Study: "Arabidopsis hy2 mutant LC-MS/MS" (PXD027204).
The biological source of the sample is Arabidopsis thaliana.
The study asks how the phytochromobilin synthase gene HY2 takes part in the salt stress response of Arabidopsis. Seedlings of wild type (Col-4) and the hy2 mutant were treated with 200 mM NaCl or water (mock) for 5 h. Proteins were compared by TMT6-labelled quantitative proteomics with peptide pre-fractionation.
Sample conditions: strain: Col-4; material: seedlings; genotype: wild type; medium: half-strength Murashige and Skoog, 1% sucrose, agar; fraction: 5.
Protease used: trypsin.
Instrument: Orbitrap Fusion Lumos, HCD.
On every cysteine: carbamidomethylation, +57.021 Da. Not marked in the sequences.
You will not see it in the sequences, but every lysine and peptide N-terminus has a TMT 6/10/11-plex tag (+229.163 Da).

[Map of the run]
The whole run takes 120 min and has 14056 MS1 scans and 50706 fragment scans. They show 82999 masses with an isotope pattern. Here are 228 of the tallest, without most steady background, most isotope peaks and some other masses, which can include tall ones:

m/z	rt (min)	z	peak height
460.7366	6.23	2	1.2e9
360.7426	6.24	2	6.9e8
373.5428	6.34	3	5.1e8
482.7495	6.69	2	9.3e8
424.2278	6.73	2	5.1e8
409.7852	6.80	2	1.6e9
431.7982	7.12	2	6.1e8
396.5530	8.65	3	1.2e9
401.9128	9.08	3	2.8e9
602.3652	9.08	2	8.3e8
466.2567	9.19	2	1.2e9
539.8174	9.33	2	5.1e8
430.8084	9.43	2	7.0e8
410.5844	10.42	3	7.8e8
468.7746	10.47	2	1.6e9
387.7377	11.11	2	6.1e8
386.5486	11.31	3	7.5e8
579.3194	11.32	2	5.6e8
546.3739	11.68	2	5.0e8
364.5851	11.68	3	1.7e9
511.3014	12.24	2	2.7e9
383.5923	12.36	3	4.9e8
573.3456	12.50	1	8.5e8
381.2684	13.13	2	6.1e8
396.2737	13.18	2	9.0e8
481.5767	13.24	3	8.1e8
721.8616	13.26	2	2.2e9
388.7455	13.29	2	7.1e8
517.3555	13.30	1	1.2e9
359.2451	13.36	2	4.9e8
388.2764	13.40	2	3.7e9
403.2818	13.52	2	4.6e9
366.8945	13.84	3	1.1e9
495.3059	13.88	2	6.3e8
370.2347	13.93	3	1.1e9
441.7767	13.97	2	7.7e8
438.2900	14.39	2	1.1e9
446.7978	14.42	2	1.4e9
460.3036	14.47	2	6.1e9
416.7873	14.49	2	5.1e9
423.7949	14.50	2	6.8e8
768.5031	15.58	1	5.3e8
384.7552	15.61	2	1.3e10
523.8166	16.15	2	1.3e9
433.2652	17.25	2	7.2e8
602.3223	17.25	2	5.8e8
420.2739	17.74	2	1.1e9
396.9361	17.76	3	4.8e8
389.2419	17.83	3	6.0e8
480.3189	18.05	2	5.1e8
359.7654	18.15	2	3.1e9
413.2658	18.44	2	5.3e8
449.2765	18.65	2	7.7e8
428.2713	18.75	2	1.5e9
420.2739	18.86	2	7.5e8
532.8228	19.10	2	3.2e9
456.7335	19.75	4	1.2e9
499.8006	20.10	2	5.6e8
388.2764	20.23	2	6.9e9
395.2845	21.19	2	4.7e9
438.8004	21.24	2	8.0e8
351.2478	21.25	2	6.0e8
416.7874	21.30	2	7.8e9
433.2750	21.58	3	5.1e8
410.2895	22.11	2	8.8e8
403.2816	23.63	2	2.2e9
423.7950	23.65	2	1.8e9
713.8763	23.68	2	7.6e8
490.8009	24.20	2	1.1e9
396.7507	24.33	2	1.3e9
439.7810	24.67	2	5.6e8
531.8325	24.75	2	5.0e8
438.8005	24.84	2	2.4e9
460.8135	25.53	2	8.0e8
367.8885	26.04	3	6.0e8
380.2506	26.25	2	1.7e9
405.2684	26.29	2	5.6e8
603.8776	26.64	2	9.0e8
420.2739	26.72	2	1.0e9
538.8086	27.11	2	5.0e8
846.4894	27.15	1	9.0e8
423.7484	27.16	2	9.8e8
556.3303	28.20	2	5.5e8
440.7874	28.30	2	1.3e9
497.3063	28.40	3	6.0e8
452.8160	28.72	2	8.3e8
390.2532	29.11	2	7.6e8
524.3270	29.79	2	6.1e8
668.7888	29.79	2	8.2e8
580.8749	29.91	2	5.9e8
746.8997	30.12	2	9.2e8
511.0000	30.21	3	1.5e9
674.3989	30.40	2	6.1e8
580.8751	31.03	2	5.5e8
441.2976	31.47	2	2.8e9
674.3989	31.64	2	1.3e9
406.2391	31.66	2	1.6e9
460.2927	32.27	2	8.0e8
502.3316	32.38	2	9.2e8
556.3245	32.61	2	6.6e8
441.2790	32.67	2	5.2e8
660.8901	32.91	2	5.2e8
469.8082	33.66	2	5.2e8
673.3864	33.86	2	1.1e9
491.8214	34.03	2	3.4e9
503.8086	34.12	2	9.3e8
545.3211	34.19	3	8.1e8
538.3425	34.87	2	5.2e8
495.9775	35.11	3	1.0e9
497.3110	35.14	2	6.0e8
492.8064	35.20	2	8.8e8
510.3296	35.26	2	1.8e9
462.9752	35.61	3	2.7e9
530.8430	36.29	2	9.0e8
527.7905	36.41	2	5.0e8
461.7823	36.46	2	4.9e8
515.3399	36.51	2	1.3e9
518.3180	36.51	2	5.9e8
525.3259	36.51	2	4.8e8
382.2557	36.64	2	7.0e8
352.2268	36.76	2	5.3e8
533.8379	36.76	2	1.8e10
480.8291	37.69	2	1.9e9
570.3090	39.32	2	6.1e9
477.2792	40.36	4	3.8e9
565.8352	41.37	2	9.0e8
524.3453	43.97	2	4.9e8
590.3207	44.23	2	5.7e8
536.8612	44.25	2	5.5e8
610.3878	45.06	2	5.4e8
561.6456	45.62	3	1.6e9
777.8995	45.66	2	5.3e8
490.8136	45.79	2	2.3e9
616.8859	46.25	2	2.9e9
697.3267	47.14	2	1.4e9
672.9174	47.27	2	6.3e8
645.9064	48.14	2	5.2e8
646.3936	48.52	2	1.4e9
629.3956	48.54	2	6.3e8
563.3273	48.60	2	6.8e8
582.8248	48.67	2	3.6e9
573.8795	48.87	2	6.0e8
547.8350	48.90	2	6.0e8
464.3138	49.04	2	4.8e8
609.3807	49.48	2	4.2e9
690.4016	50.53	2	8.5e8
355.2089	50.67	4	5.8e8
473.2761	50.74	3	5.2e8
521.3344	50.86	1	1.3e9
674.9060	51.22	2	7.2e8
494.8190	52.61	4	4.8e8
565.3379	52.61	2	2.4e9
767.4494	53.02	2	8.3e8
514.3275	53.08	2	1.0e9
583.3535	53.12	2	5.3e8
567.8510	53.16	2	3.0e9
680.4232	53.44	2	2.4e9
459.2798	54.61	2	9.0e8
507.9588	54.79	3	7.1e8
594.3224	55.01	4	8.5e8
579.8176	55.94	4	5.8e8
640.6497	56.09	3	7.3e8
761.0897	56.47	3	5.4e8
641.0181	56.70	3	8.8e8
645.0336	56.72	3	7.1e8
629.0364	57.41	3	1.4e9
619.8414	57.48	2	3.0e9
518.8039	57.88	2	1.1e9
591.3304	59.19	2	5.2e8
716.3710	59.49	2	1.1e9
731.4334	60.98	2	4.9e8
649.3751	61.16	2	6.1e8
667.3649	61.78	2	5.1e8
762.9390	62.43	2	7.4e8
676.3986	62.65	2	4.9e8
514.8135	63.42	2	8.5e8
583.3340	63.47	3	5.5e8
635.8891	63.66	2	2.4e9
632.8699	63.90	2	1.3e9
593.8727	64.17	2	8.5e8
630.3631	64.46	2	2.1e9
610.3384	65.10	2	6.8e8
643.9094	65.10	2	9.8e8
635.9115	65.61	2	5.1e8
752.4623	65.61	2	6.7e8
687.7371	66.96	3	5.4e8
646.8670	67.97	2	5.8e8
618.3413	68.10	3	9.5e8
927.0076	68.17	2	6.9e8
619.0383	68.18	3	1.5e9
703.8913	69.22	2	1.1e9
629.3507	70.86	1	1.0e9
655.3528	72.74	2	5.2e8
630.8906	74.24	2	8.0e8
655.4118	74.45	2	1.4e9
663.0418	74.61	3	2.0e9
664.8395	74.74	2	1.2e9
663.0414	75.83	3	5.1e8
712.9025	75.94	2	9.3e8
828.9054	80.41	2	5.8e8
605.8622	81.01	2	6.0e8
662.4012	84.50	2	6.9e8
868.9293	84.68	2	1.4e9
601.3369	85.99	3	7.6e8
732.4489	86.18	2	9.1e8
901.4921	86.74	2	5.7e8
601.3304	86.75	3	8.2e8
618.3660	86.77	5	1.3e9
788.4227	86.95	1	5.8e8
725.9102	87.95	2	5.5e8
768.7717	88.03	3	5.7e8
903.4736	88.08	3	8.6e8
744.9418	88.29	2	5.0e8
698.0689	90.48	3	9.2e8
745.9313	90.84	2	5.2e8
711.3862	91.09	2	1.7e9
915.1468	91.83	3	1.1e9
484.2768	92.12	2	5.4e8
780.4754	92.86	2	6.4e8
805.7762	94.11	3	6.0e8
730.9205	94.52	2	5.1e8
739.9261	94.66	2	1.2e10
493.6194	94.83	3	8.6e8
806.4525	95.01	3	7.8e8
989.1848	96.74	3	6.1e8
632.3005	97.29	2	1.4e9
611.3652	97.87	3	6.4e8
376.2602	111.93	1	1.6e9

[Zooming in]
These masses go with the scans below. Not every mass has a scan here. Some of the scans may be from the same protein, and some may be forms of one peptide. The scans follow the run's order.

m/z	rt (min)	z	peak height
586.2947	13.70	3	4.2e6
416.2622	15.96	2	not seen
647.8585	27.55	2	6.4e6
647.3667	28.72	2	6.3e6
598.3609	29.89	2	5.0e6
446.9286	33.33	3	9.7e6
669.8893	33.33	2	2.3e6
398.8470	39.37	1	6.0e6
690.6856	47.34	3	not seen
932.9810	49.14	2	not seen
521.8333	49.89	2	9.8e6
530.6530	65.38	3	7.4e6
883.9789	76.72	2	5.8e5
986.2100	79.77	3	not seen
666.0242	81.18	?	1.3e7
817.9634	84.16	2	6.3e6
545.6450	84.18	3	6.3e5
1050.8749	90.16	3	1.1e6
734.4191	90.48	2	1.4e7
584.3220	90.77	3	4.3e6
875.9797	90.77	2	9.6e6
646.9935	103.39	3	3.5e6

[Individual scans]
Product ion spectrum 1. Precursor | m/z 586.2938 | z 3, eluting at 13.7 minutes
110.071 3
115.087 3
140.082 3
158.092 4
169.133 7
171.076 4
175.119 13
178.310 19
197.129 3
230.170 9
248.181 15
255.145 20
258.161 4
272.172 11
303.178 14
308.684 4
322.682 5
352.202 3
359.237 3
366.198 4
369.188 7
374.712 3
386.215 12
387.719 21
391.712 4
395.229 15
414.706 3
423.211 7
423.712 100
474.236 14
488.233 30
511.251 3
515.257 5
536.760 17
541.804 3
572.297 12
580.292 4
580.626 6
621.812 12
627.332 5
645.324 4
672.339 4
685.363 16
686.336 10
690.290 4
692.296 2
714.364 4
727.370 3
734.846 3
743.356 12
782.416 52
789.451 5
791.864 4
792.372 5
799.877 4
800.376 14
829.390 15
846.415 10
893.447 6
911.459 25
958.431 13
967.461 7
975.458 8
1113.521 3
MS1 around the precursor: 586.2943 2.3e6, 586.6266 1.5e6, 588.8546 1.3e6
Peptide matches:
1) ERESDEPVAENPR (prob. 0.98)
From: Low temperature viability protein (C24_LOCUS15236, A0A5S9XJE9)
Fragment ions:
- y1-NH3, 158.09
- int PV-CO, 169.13
- y1, 175.12
- int PV, 197.13
- whole tag, 230.17
- y2-NH3, 255.15
- b2 2+, 258.16
- y2, 272.17
- b3 2+, 322.68
- b4 2+, 366.20
- y3-NH3, 369.19
- y3, 386.22
- y7 2+, 391.71
- b5-H2O 2+, 414.71
- b5 2+, 423.71
- b6 2+, 488.23
- int PVAEN, 511.25
- y4, 515.26
- b7 2+, 536.76
- precursor-H2O 3+, 580.29
- precursor-H2O 3+ isotope, 580.63
- b9 2+, 621.81
- b3-NH3, 627.33
- y6, 685.36
- b10 2+, 686.34
- b4-NH3, 714.36
- b11-NH3 2+, 734.85
- b11 2+, 743.36
- y7, 782.42
- b5-NH3, 829.39
- b5, 846.42
- y8-H2O, 893.45
- y8, 911.46
- b6-NH3, 958.43
- b6, 975.46
- y10, 1113.52

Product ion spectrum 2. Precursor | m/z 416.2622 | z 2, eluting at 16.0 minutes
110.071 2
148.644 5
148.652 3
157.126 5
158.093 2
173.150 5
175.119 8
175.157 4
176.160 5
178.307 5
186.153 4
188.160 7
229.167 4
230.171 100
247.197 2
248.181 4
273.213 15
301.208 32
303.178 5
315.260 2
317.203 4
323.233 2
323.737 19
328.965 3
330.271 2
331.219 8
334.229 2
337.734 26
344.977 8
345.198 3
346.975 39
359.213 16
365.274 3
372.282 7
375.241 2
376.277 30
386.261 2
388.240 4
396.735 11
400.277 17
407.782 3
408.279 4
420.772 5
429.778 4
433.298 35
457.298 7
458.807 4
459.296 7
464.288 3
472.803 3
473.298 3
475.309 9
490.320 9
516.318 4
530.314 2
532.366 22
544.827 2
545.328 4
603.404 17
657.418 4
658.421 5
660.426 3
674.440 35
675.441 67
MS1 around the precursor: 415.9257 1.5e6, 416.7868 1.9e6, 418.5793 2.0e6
Peptide matches: unknown

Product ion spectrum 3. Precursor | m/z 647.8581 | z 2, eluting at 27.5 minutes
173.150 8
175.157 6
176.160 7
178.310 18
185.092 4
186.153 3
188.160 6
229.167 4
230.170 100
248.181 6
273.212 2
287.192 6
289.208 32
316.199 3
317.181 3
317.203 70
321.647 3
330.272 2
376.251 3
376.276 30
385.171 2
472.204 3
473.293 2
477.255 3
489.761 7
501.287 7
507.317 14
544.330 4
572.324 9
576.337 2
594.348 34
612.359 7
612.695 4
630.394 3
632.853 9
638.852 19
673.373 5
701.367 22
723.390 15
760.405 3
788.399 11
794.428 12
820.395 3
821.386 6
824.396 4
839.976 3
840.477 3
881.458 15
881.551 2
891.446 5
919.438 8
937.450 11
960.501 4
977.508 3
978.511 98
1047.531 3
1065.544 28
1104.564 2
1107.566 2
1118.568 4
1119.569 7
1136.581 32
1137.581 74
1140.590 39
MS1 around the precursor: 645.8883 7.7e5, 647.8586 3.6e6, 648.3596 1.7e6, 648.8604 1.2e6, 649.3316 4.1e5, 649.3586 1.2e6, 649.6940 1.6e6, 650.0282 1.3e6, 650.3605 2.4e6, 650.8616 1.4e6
Peptide matches:
1) SPSAESMK (prob. 0.99)
From: Protein transport protein SEC23 A (SEC23A, Q84WV4)
Fragment ions:
- int PS, 185.09
- whole tag, 230.17
- a1, 289.21
- b1, 317.20
- y1, 376.28
- int PSAE, 385.17
- int PSAES, 472.20
- a3, 473.29
- y7 2+, 489.76
- b3, 501.29
- y2, 507.32
- a4, 544.33
- b4, 572.32
- y3-H2O, 576.34
- y3, 594.35
- precursor-H2O 2+, 638.85
- a5, 673.37
- b5, 701.37
- y4, 723.39
- a6, 760.41
- b6, 788.40
- y5, 794.43
- y6, 881.46
- a7, 891.45
- b7, 919.44
- y7-H2O, 960.50
- y7, 978.51

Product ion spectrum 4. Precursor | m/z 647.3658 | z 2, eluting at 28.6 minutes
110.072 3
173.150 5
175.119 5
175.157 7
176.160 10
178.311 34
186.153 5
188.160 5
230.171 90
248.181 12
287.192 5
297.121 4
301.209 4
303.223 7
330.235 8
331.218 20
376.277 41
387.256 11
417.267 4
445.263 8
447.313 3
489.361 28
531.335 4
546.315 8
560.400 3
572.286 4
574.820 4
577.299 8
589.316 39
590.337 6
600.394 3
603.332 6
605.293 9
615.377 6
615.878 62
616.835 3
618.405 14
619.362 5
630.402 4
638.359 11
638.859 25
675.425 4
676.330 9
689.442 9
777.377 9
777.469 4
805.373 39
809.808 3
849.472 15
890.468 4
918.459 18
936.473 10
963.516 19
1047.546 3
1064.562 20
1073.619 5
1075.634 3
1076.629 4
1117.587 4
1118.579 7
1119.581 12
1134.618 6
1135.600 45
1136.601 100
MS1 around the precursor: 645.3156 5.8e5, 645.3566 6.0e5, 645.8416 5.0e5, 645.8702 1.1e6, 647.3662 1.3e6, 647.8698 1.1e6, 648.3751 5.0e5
Peptide matches:
1) TNCAELK (prob. 0.99)
From: Pantoate--beta-alanine ligase (At5g48840, Q9FKB3)
Fragment ions:
- whole tag, 230.17
- a1, 303.22
- b1, 331.22
- y1, 376.28
- a2, 417.27
- b2, 445.26
- y2, 489.36
- a3, 577.30
- y3-H2O, 600.39
- b3, 605.29
- y3, 618.41
- precursor-H2O 2+, 638.36
- precursor-NH3 2+, 638.86
- b4, 676.33
- y4, 689.44
- a5, 777.38
- b5, 805.37
- y5, 849.47
- a6, 890.47
- b6, 918.46
- y6, 963.52

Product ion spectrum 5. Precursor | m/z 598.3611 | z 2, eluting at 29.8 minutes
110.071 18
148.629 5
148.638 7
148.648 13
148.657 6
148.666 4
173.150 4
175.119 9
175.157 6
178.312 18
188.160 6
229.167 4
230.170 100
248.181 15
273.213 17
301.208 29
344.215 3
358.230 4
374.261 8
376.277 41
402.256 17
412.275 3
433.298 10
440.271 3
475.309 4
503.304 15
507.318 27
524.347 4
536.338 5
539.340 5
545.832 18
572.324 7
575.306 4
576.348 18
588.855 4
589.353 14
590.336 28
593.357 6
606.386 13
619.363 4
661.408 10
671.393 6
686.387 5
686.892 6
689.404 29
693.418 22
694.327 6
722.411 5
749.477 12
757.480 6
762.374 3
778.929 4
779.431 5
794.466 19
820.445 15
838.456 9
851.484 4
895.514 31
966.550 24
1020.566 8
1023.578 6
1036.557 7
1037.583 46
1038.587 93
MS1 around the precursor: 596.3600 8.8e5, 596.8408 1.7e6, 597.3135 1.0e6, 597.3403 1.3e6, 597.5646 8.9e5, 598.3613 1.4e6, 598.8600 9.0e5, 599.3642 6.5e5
Peptide matches:
1) ATTSVMK (prob. 0.99)
From: Casein kinase 1-like protein 2 (CKL2, Q9CAI5)
Fragment ions:
- whole tag, 230.17
- a1, 273.21
- b1, 301.21
- a2, 374.26
- y1, 376.28
- b2, 402.26
- a3, 475.31
- b3, 503.30
- y2, 507.32
- b4-H2O, 572.32
- precursor-H2O 2+, 589.35
- b4, 590.34
- y3, 606.39
- a5, 661.41
- b5-H2O, 671.39
- b5, 689.40
- y4, 693.42
- y5, 794.47
- b6, 820.45
- y6, 895.51

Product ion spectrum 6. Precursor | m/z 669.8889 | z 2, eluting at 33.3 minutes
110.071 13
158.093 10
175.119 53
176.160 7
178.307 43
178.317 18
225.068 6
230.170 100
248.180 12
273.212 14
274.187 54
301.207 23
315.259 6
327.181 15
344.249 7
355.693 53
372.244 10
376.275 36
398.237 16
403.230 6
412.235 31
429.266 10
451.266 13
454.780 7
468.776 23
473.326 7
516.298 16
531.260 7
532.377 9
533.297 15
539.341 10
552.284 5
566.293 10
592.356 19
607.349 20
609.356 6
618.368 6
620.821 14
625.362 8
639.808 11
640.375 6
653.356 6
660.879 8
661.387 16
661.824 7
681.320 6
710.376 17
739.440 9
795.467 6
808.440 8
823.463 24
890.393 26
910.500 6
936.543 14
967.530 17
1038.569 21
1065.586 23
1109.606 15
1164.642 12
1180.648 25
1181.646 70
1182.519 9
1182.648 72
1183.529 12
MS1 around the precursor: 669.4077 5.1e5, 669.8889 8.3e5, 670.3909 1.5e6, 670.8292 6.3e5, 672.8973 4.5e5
Peptide matches:
1) AAGSHGLLEVR (prob. 0.99)
From: Protein transport protein SEC23 A (SEC23A, Q84WV4)
Fragment ions:
- imm. H, 110.07
- y1-NH3, 158.09
- y1, 175.12
- whole tag, 230.17
- a1, 273.21
- y2, 274.19
- b1, 301.21
- b5 2+, 327.18
- a2, 344.25
- b6 2+, 355.69
- b2, 372.24
- y3, 403.23
- b7 2+, 412.24
- b3, 429.27
- b8 2+, 468.78
- b4, 516.30
- b9 2+, 533.30
- a5, 625.36
- b5, 653.36
- precursor-H2O 2+, 660.88
- b6, 710.38
- a7, 795.47
- b7, 823.46
- b8, 936.54
- y9, 967.53
- y10, 1038.57
- b9, 1065.59

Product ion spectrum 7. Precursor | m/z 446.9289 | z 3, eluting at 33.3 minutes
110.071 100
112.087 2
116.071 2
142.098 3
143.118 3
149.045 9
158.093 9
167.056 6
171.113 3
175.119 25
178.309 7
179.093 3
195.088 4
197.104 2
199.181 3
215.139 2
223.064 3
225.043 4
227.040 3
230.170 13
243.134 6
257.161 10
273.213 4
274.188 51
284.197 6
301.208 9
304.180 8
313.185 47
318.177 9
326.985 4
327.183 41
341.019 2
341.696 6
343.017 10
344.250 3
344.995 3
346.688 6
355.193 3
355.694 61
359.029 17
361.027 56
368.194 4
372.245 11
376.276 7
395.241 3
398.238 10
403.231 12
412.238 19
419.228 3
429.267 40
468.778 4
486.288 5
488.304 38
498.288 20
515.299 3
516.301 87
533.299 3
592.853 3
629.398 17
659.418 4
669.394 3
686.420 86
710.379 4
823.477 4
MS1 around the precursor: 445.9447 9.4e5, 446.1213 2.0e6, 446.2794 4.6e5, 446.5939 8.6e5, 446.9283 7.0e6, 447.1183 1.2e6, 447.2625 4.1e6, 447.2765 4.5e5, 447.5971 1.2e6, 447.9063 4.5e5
The same neutral mass as scan 6, at another charge and at about the same time. Shared peaks include that scan's b6, b6 2+, b7 2+, b8 2+, b9 2+, y1, y2 and y3.
Peptide matches:
1) AAGSHGLLEVR (prob. 0.99)
From: Protein transport protein SEC23 A (SEC23A, Q84WV4)
Fragment ions:
- imm. H, 110.07
- imm. R-NH3, 112.09
- int GL-CO, 143.12
- y1-NH3, 158.09
- int GL, 171.11
- y1, 175.12
- int HG, 195.09
- int LE-CO, 215.14
- whole tag, 230.17
- int LE, 243.13
- y2-NH3, 257.16
- a1, 273.21
- y2, 274.19
- int GLL, 284.20
- b1, 301.21
- b5-H2O 2+, 318.18
- b5 2+, 327.18
- a2, 344.25
- b6-H2O 2+, 346.69
- b6 2+, 355.69
- b2, 372.25
- y3, 403.23
- b7 2+, 412.24
- b3, 429.27
- b8 2+, 468.78
- a4, 488.30
- b4-H2O, 498.29
- b4, 516.30
- b9 2+, 533.30
- y5, 629.40
- y6-NH3, 669.39
- y6, 686.42
- b6, 710.38

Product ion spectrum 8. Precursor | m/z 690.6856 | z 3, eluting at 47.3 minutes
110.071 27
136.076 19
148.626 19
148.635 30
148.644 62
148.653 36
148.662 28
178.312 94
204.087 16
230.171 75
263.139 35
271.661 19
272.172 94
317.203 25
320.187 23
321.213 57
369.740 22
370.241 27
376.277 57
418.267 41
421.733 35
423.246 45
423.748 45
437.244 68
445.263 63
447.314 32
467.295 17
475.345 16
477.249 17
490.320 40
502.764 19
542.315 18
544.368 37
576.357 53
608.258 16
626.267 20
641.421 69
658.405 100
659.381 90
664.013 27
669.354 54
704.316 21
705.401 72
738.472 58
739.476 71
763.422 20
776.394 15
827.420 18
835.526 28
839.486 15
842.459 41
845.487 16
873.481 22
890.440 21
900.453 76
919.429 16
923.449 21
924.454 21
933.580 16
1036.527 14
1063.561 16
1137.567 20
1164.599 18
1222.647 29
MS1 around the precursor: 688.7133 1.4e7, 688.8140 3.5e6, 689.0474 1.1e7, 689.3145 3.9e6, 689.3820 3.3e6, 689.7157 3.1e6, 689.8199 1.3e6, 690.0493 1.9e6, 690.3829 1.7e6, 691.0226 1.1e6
Peptide matches:
1) SSM[+15.9949]LYCIQHEEAK (prob. 0.99)
From: Emb2734 (AXX17_At5g19740, A0A178UQ41)
Fragment ions:
- imm. H, 110.07
- imm. Y, 136.08
- whole tag, 230.17
- b1, 317.20
- y1, 376.28
- y5 2+, 421.73
- y2, 447.31
- y6-NH3 2+, 477.25
- y3, 576.36
- precursor-CH4SO 3+, 669.35
- y4, 705.40
- b5-CH4SO, 763.42
- b5, 827.42
- y5, 842.46
- b6-CH4SO, 923.45
- b6-CH4SO isotope, 924.45
- b8-CH4SO, 1164.60

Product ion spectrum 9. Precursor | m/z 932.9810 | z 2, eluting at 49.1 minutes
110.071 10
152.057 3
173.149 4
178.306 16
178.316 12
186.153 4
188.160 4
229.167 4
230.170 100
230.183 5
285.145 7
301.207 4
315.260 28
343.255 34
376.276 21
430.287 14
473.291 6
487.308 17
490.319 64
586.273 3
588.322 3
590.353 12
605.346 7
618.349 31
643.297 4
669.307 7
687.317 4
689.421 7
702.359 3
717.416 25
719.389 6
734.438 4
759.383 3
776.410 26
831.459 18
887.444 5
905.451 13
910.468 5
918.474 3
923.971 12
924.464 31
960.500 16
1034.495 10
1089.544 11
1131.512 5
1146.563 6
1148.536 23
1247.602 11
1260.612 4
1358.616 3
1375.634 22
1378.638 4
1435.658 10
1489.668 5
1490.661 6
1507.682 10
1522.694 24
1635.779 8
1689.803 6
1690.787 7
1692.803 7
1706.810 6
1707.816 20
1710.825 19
Peptide matches:
1) ISGMVNEEGNDNK (prob. 0.99)
From: Low temperature viability protein (C24_LOCUS15236, A0A5S9XJE9)
Fragment ions:
- whole tag, 230.17
- a1, 315.26
- b1, 343.26
- y1, 376.28
- b2, 430.29
- y2-NH3, 473.29
- b3, 487.31
- y2, 490.32
- y3-NH3, 588.32
- a4, 590.35
- y3, 605.35
- b4, 618.35
- a5, 689.42
- y4-NH3, 702.36
- b5, 717.42
- y4, 719.39
- y5-NH3, 759.38
- y5, 776.41
- b6, 831.46
- y6-H2O, 887.44
- y6, 905.45
- precursor-H2O 2+, 923.97
- precursor-NH3 2+, 924.46
- b7, 960.50
- y7, 1034.50
- b8, 1089.54
- y8-NH3, 1131.51
- b9, 1146.56
- y8, 1148.54
- y9, 1247.60
- b10, 1260.61
- b11-NH3, 1358.62
- b11, 1375.63
- y10, 1378.64
- y11, 1435.66
- b12, 1489.67
- b12 isotope, 1490.66
- y12, 1522.69

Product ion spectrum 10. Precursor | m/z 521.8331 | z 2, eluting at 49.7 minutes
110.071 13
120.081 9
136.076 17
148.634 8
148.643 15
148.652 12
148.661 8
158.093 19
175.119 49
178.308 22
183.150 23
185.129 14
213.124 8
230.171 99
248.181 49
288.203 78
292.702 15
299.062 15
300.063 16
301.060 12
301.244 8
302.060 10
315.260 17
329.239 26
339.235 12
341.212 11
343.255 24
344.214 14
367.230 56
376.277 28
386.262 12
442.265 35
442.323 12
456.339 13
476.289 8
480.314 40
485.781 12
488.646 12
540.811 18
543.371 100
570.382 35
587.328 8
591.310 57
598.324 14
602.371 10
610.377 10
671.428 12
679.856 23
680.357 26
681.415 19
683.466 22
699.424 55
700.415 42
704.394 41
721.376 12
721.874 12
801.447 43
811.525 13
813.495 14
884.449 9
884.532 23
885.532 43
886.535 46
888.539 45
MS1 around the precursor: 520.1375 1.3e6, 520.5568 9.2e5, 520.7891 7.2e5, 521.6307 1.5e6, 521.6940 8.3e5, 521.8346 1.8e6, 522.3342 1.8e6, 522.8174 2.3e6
Peptide matches:
1) IINLQGR (prob. 0.90)
2) LLNLQGR (prob. 0.05)
From: Low temperature viability protein (C24_LOCUS15236, A0A5S9XJE9)
Fragment ions under the best match:
- y1-NH3, 158.09
- y1, 175.12
- whole tag, 230.17
- a1, 315.26
- b1, 343.26
- b2, 456.34
- b3, 570.38
- y5, 587.33
- b4, 683.47
- y6, 700.42
- b5, 811.53

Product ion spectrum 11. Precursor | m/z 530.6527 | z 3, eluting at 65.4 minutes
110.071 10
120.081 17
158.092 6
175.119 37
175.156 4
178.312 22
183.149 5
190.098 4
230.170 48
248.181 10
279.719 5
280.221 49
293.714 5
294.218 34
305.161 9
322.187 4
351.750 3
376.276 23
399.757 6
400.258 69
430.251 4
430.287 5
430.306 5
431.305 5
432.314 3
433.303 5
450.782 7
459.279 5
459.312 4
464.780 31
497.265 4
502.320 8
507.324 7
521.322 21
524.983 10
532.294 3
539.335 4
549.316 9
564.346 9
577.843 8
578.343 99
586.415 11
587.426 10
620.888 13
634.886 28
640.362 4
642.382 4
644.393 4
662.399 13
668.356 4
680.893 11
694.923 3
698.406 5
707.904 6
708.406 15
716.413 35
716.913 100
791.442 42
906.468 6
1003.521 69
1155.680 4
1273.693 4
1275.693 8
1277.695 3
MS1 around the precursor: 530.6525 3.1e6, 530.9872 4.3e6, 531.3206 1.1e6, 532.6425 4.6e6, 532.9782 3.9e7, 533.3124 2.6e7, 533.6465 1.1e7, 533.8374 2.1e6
Peptide matches:
1) KPDEINIFR (prob. 0.99)
From: Calcium-transporting ATPase 10, plasma membrane-type (ACA10, Q9SZR1)
Fragment ions:
- imm. F, 120.08
- y1-NH3, 158.09
- y1, 175.12
- whole tag, 230.17
- b1 2+, 294.22
- y2-NH3, 305.16
- y2, 322.19
- b3 2+, 400.26
- b4 2+, 464.78
- b5 2+, 521.32
- precursor-NH3 3+, 524.98
- y4, 549.32
- b6 2+, 578.34
- b1, 587.43
- b7 2+, 634.89
- y5, 662.40
- y6, 791.44
- y7, 906.47
- y8, 1003.52
- b6, 1155.68

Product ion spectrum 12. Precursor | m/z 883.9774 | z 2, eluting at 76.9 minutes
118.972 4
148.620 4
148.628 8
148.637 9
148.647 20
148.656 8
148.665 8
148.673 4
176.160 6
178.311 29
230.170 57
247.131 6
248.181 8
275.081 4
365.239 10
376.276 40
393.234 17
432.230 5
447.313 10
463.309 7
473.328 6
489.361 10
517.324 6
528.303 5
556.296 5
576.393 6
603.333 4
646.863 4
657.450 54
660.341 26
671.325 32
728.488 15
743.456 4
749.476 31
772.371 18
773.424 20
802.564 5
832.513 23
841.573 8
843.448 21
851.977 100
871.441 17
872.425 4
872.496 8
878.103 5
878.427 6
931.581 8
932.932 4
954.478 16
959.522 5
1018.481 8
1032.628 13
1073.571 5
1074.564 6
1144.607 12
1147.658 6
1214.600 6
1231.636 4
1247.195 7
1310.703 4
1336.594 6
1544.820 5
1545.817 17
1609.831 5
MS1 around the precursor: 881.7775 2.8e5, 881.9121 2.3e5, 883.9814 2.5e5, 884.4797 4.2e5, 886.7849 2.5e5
Peptide matches:
1) YYDTVM[+15.9949]PYLK (prob. 0.99)
From: Emb2734 (AXX17_At5g19740, A0A178UQ41)
Fragment ions:
- whole tag, 230.17
- a1, 365.24
- y1, 376.28
- b1, 393.23
- y2, 489.36
- a2, 528.30
- b2, 556.30
- b3, 671.33
- y4, 749.48
- b4, 772.37
- y5-CH4SO, 832.51
- a5, 843.45
- precursor-CH4SO 2+, 851.98
- b5, 871.44
- y6-CH4SO, 931.58
- b6-CH4SO, 954.48
- b6, 1018.48
- y7-CH4SO, 1032.63
- y8-CH4SO, 1147.66
- b8-CH4SO, 1214.60

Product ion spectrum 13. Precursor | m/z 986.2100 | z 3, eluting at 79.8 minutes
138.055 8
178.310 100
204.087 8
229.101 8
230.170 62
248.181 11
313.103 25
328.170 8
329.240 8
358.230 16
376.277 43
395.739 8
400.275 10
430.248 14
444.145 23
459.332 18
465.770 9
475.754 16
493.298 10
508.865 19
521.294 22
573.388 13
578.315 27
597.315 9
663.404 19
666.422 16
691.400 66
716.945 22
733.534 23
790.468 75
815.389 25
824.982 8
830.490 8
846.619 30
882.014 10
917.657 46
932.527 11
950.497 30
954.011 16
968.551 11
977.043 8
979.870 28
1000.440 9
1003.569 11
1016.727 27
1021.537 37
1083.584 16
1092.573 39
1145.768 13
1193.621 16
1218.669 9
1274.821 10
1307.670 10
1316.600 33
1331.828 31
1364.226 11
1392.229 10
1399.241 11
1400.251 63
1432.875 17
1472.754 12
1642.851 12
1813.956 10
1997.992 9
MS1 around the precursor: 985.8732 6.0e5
Peptide matches: no reliable match

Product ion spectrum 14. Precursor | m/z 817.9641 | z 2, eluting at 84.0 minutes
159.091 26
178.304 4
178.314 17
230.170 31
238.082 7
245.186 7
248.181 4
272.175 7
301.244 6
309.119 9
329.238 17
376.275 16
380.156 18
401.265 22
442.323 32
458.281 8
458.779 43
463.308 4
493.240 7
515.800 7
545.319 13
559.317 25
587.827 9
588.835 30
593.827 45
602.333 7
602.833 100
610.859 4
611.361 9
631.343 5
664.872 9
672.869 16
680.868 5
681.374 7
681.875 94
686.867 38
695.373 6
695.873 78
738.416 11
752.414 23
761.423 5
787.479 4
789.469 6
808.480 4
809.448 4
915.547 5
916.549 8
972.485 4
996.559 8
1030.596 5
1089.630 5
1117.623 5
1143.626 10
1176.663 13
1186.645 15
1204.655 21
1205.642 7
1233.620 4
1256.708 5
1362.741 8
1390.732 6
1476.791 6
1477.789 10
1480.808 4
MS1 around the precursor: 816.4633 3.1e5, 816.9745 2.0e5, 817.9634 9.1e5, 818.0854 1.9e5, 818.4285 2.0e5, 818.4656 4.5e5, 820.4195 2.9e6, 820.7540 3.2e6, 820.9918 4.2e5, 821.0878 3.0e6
Peptide matches:
1) VKDDNSSWIL (prob. 0.99)
From: Probable sucrose-phosphatase 3b (SPP3B, Q93XN8)
Fragment ions:
- imm. W, 159.09
- whole tag, 230.17
- y2, 245.19
- a1, 301.24
- b1, 329.24
- b5 2+, 515.80
- b6 2+, 559.32
- b7-H2O 2+, 593.83
- b7 2+, 602.83
- b8-H2O 2+, 686.87
- b8 2+, 695.87
- b9 2+, 752.41
- precursor-NH3 2+, 809.45
- b4, 916.55
- b5, 1030.60
- a6, 1089.63
- b6, 1117.62
- a7, 1176.66
- b7-H2O, 1186.65
- b7, 1204.66
- a8, 1362.74
- b8, 1390.73

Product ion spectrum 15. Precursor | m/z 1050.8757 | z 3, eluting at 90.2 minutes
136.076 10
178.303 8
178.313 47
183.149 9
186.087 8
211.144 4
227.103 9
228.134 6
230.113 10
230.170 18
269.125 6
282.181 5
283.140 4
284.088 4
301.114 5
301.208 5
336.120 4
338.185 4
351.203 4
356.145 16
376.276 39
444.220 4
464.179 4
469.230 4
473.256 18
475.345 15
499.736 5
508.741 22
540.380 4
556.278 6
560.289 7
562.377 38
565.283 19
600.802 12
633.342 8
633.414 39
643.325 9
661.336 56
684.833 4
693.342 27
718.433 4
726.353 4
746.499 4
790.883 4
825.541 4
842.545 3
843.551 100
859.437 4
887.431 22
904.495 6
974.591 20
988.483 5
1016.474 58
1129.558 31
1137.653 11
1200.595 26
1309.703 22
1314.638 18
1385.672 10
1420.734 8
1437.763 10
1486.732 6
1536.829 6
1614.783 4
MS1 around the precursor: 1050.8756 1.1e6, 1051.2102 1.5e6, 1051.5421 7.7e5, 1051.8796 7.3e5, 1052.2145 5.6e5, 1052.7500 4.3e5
Peptide matches:
1) AGDSTPEELANATQVQGDYMPIASVK (prob. 0.99)
From: Large ribosomal subunit protein eL13x (RPL13D, Q9FF90)
Fragment ions:
- imm. Y, 136.08
- int PI-CO, 183.15
- int AN, 186.09
- int PI, 211.14
- int PE, 227.10
- int QV, 228.13
- int TQ, 230.11
- whole tag, 230.17
- int PIA, 282.18
- int QGD, 301.11
- b1, 301.21
- int GDY, 336.12
- int PEE, 356.15
- y1, 376.28
- int QGDY, 464.18
- int PEEL, 469.23
- b3, 473.26
- y2, 475.35
- b4, 560.29
- y3, 562.38
- a5, 633.34
- y4, 633.41
- b5-H2O, 643.33
- b5, 661.34
- y5, 746.50
- y6-H2O, 825.54
- y6, 843.55
- a7, 859.44
- b7, 887.43
- y7, 974.59
- a8, 988.48
- b8, 1016.47
- b9, 1129.56
- y8, 1137.65
- b10, 1200.60
- y10, 1309.70
- b11, 1314.64
- b12, 1385.67
- y11-NH3, 1420.73
- y11, 1437.76
- b13, 1486.73
- y12, 1536.83
- b14, 1614.78

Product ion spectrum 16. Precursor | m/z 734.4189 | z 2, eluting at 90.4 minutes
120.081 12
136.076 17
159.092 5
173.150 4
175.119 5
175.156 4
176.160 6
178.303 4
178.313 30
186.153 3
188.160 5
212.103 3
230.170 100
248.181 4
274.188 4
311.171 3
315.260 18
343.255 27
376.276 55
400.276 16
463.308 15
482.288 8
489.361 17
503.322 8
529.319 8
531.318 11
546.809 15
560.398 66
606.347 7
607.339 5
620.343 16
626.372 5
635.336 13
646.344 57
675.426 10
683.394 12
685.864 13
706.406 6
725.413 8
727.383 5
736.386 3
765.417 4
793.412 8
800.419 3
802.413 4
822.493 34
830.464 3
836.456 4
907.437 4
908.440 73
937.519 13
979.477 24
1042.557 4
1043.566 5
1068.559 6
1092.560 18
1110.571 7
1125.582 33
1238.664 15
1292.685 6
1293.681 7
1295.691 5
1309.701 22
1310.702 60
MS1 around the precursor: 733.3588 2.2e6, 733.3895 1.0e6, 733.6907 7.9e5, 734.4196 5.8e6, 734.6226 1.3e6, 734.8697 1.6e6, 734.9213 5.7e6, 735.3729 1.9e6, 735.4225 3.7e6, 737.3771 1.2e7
Peptide matches:
1) LGMDFDALK (prob. 0.99)
From: Calcium-transporting ATPase 10, plasma membrane-type (ACA10, Q9SZR1)
Fragment ions:
- imm. F, 120.08
- whole tag, 230.17
- a1, 315.26
- b1, 343.26
- y1, 376.28
- b2, 400.28
- y2, 489.36
- a3, 503.32
- b3, 531.32
- y3, 560.40
- b4, 646.34
- y4, 675.43
- precursor-H2O 2+, 725.41
- a5, 765.42
- b5, 793.41
- y5, 822.49
- b6, 908.44
- y6, 937.52
- b7, 979.48
- y7, 1068.56
- b8, 1092.56
- y8, 1125.58

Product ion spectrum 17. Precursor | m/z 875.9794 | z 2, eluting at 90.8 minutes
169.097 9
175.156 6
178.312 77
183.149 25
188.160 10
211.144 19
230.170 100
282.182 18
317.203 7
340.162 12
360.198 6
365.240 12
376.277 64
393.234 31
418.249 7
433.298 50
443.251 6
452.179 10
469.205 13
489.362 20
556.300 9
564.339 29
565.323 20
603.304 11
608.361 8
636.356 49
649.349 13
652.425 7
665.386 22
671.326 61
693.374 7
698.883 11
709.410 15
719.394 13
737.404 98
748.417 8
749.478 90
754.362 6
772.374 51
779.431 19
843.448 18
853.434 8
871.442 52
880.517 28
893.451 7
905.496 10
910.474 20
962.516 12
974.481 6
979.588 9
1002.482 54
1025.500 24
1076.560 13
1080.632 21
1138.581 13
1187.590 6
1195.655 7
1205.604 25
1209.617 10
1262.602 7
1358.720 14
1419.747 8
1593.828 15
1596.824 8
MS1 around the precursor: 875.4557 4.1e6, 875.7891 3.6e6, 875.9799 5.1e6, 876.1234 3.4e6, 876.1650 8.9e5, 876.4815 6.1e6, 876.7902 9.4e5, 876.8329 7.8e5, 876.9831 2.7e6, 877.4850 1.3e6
Relative to scan 12, the neutral mass is about 16.00 Da lighter. Recurring here: scan 12's b1, b2, b3, b4, b5, y1, y2 and y4. Shifted by that mass: that scan's b6 to 1002.48.
Peptide matches:
1) YYDTVMPYLK (prob. 0.99)
From: Emb2734 (AXX17_At5g19740, A0A178UQ41)
Fragment ions:
- whole tag, 230.17
- a1, 365.24
- y1, 376.28
- b1, 393.23
- y2, 489.36
- b2, 556.30
- y3, 652.43
- b3, 671.33
- y4, 749.48
- b4-H2O, 754.36
- b4, 772.37
- a5, 843.45
- b5-H2O, 853.43
- b5, 871.44
- y5, 880.52
- y6, 979.59
- b6, 1002.48
- y7, 1080.63
- y8, 1195.66
- b8, 1262.60
- y9, 1358.72
Likely also present: STFATPAGNEPLALDMNTMGK (3+), giving b2 418.25, y2 433.30, y3 564.34, b3 565.32, b4 636.36, y4 665.39, b5 737.40, y5 779.43, b7 905.50, y6 910.47, b8 962.52, y7 1025.50, b9 1076.56, y8 1138.58, b10 1205.60, y9 1209.62

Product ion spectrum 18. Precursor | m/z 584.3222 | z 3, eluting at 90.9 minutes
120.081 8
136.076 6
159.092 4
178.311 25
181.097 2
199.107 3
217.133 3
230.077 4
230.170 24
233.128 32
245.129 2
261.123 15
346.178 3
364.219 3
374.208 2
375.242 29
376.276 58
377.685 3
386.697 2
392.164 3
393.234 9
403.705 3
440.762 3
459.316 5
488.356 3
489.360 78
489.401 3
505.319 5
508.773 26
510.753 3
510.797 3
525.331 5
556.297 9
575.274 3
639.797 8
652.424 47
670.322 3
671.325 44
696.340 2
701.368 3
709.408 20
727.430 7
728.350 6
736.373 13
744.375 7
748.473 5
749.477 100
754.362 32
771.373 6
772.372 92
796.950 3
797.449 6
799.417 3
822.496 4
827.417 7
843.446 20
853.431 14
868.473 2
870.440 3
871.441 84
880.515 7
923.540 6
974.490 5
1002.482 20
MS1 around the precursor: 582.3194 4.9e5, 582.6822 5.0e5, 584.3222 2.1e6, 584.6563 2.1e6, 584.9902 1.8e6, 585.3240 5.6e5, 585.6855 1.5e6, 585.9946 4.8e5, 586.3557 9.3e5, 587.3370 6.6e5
Same neutral mass as scan 17, in a different charge state and at about the same time. The peaks in common include that scan's b4, b5, b6, y1, y2, y3, y4 and y5.
Peptide matches:
1) YYDTVMPYLK (prob. 0.99)
From: Emb2734 (AXX17_At5g19740, A0A178UQ41)
Fragment ions:
- imm. Y, 136.08
- whole tag, 230.17
- int PY-CO, 233.13
- int PY, 261.12
- int PYL, 374.21
- y4 2+, 375.24
- y1, 376.28
- int MPY, 392.16
- b1, 393.23
- y5 2+, 440.76
- y2, 489.36
- b2, 556.30
- y3, 652.42
- b3, 671.33
- a4, 744.38
- y4, 749.48
- b4-H2O, 754.36
- b4, 772.37
- a5, 843.45
- b5-H2O, 853.43
- b5, 871.44
- y5, 880.52
- a6, 974.49
- b6, 1002.48

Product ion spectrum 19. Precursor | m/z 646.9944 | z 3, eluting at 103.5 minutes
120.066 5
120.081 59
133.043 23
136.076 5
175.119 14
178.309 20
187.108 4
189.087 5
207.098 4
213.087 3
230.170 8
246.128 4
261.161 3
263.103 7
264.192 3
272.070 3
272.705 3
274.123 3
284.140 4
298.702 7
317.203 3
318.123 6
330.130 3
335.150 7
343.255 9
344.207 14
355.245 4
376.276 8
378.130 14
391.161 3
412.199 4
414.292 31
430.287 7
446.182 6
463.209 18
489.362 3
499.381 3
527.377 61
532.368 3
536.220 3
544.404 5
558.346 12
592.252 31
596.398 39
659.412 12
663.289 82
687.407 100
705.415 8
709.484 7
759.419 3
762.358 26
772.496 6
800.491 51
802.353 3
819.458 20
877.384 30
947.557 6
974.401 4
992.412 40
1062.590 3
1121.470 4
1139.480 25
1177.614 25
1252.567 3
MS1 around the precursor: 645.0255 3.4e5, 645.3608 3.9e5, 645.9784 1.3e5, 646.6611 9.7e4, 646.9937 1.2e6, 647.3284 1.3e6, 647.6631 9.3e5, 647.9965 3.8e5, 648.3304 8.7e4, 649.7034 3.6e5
Peptide matches:
1) IAICIFDDVAEQCR (prob. 0.99)
From: Emb2734 (AXX17_At5g19740, A0A178UQ41)
Fragment ions:
- imm. F, 120.08
- imm. C(cam), 133.04
- y1, 175.12
- whole tag, 230.17
- int IC-CO, 246.13
- int IF, 261.16
- int FD, 263.10
- int IC, 274.12
- y2-NH3, 318.12
- int DDV, 330.13
- y2, 335.15
- b1, 343.26
- int FDD, 378.13
- b2, 414.29
- y3-NH3, 446.18
- y3, 463.21
- a3, 499.38
- b3, 527.38
- int CIFD, 536.22
- y4, 592.25
- a4, 659.41
- y5, 663.29
- b4, 687.41
- y6, 762.36
- a5, 772.50
- b5, 800.49
- y7, 877.38
- b6, 947.56
- y8-H2O, 974.40
- y8, 992.41
- b7, 1062.59
- y9-H2O, 1121.47
- y9, 1139.48
- b8, 1177.61
- y10, 1252.57

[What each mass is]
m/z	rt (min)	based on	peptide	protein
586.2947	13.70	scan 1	ERESDEPVAENPR	Low temperature viability protein (A0A5S9XJE9)
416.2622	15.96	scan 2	unlabelled	-
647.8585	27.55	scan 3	SPSAESMK	SEC23A
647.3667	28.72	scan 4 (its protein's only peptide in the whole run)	TNCAELK	At5g48840 (rests on one peptide)
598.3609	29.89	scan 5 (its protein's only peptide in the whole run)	ATTSVMK	CKL2 (rests on one peptide)
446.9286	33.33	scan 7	AAGSHGLLEVR	SEC23A
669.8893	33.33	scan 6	AAGSHGLLEVR	SEC23A
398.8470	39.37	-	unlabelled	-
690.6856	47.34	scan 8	SSM[+15.9949]LYCIQHEEAK	Emb2734 (A0A178UQ41)
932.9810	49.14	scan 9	ISGMVNEEGNDNK	Low temperature viability protein (A0A5S9XJE9)
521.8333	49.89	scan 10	IINLQGR	Low temperature viability protein (A0A5S9XJE9)
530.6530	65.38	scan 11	KPDEINIFR	ACA10
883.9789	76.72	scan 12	YYDTVM[+15.9949]PYLK	Emb2734 (A0A178UQ41)
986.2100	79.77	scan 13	unlabelled	-
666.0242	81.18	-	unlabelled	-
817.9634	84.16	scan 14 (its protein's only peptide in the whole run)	VKDDNSSWIL	SPP3B (rests on one peptide)
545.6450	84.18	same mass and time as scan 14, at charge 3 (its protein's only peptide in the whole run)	VKDDNSSWIL	SPP3B (rests on one peptide)
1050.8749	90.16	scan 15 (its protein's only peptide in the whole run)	AGDSTPEELANATQVQGDYMPIASVK	RPL13D (rests on one peptide)
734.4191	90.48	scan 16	LGMDFDALK	ACA10
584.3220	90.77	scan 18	YYDTVMPYLK	Emb2734 (A0A178UQ41)
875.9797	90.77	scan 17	YYDTVMPYLK	Emb2734 (A0A178UQ41)
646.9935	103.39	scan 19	IAICIFDDVAEQCR	Emb2734 (A0A178UQ41)

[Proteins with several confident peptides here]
- Scans 1, 9 and 10: 3 peptides of Low temperature viability protein (C24_LOCUS15236, A0A5S9XJE9). These scans cover residues 146-158, 233-245 and 411-417 of its 505 residues.
- Scans 3, 6 and 7: 2 peptides of Protein transport protein SEC23 A (SEC23A, Q84WV4). These scans cover residues 345-352 and 523-533 of its 880 residues.
- Scans 8, 12, 17, 18 and 19: 3 peptides of Emb2734 (AXX17_At5g19740, A0A178UQ41). These scans cover residues 106-118, 542-551 and 902-915 of its 1116 residues.
- Scans 11 and 16: 2 peptides of Calcium-transporting ATPase 10, plasma membrane-type (ACA10, Q9SZR1). These scans cover residues 559-567 and 979-987 of its 1069 residues.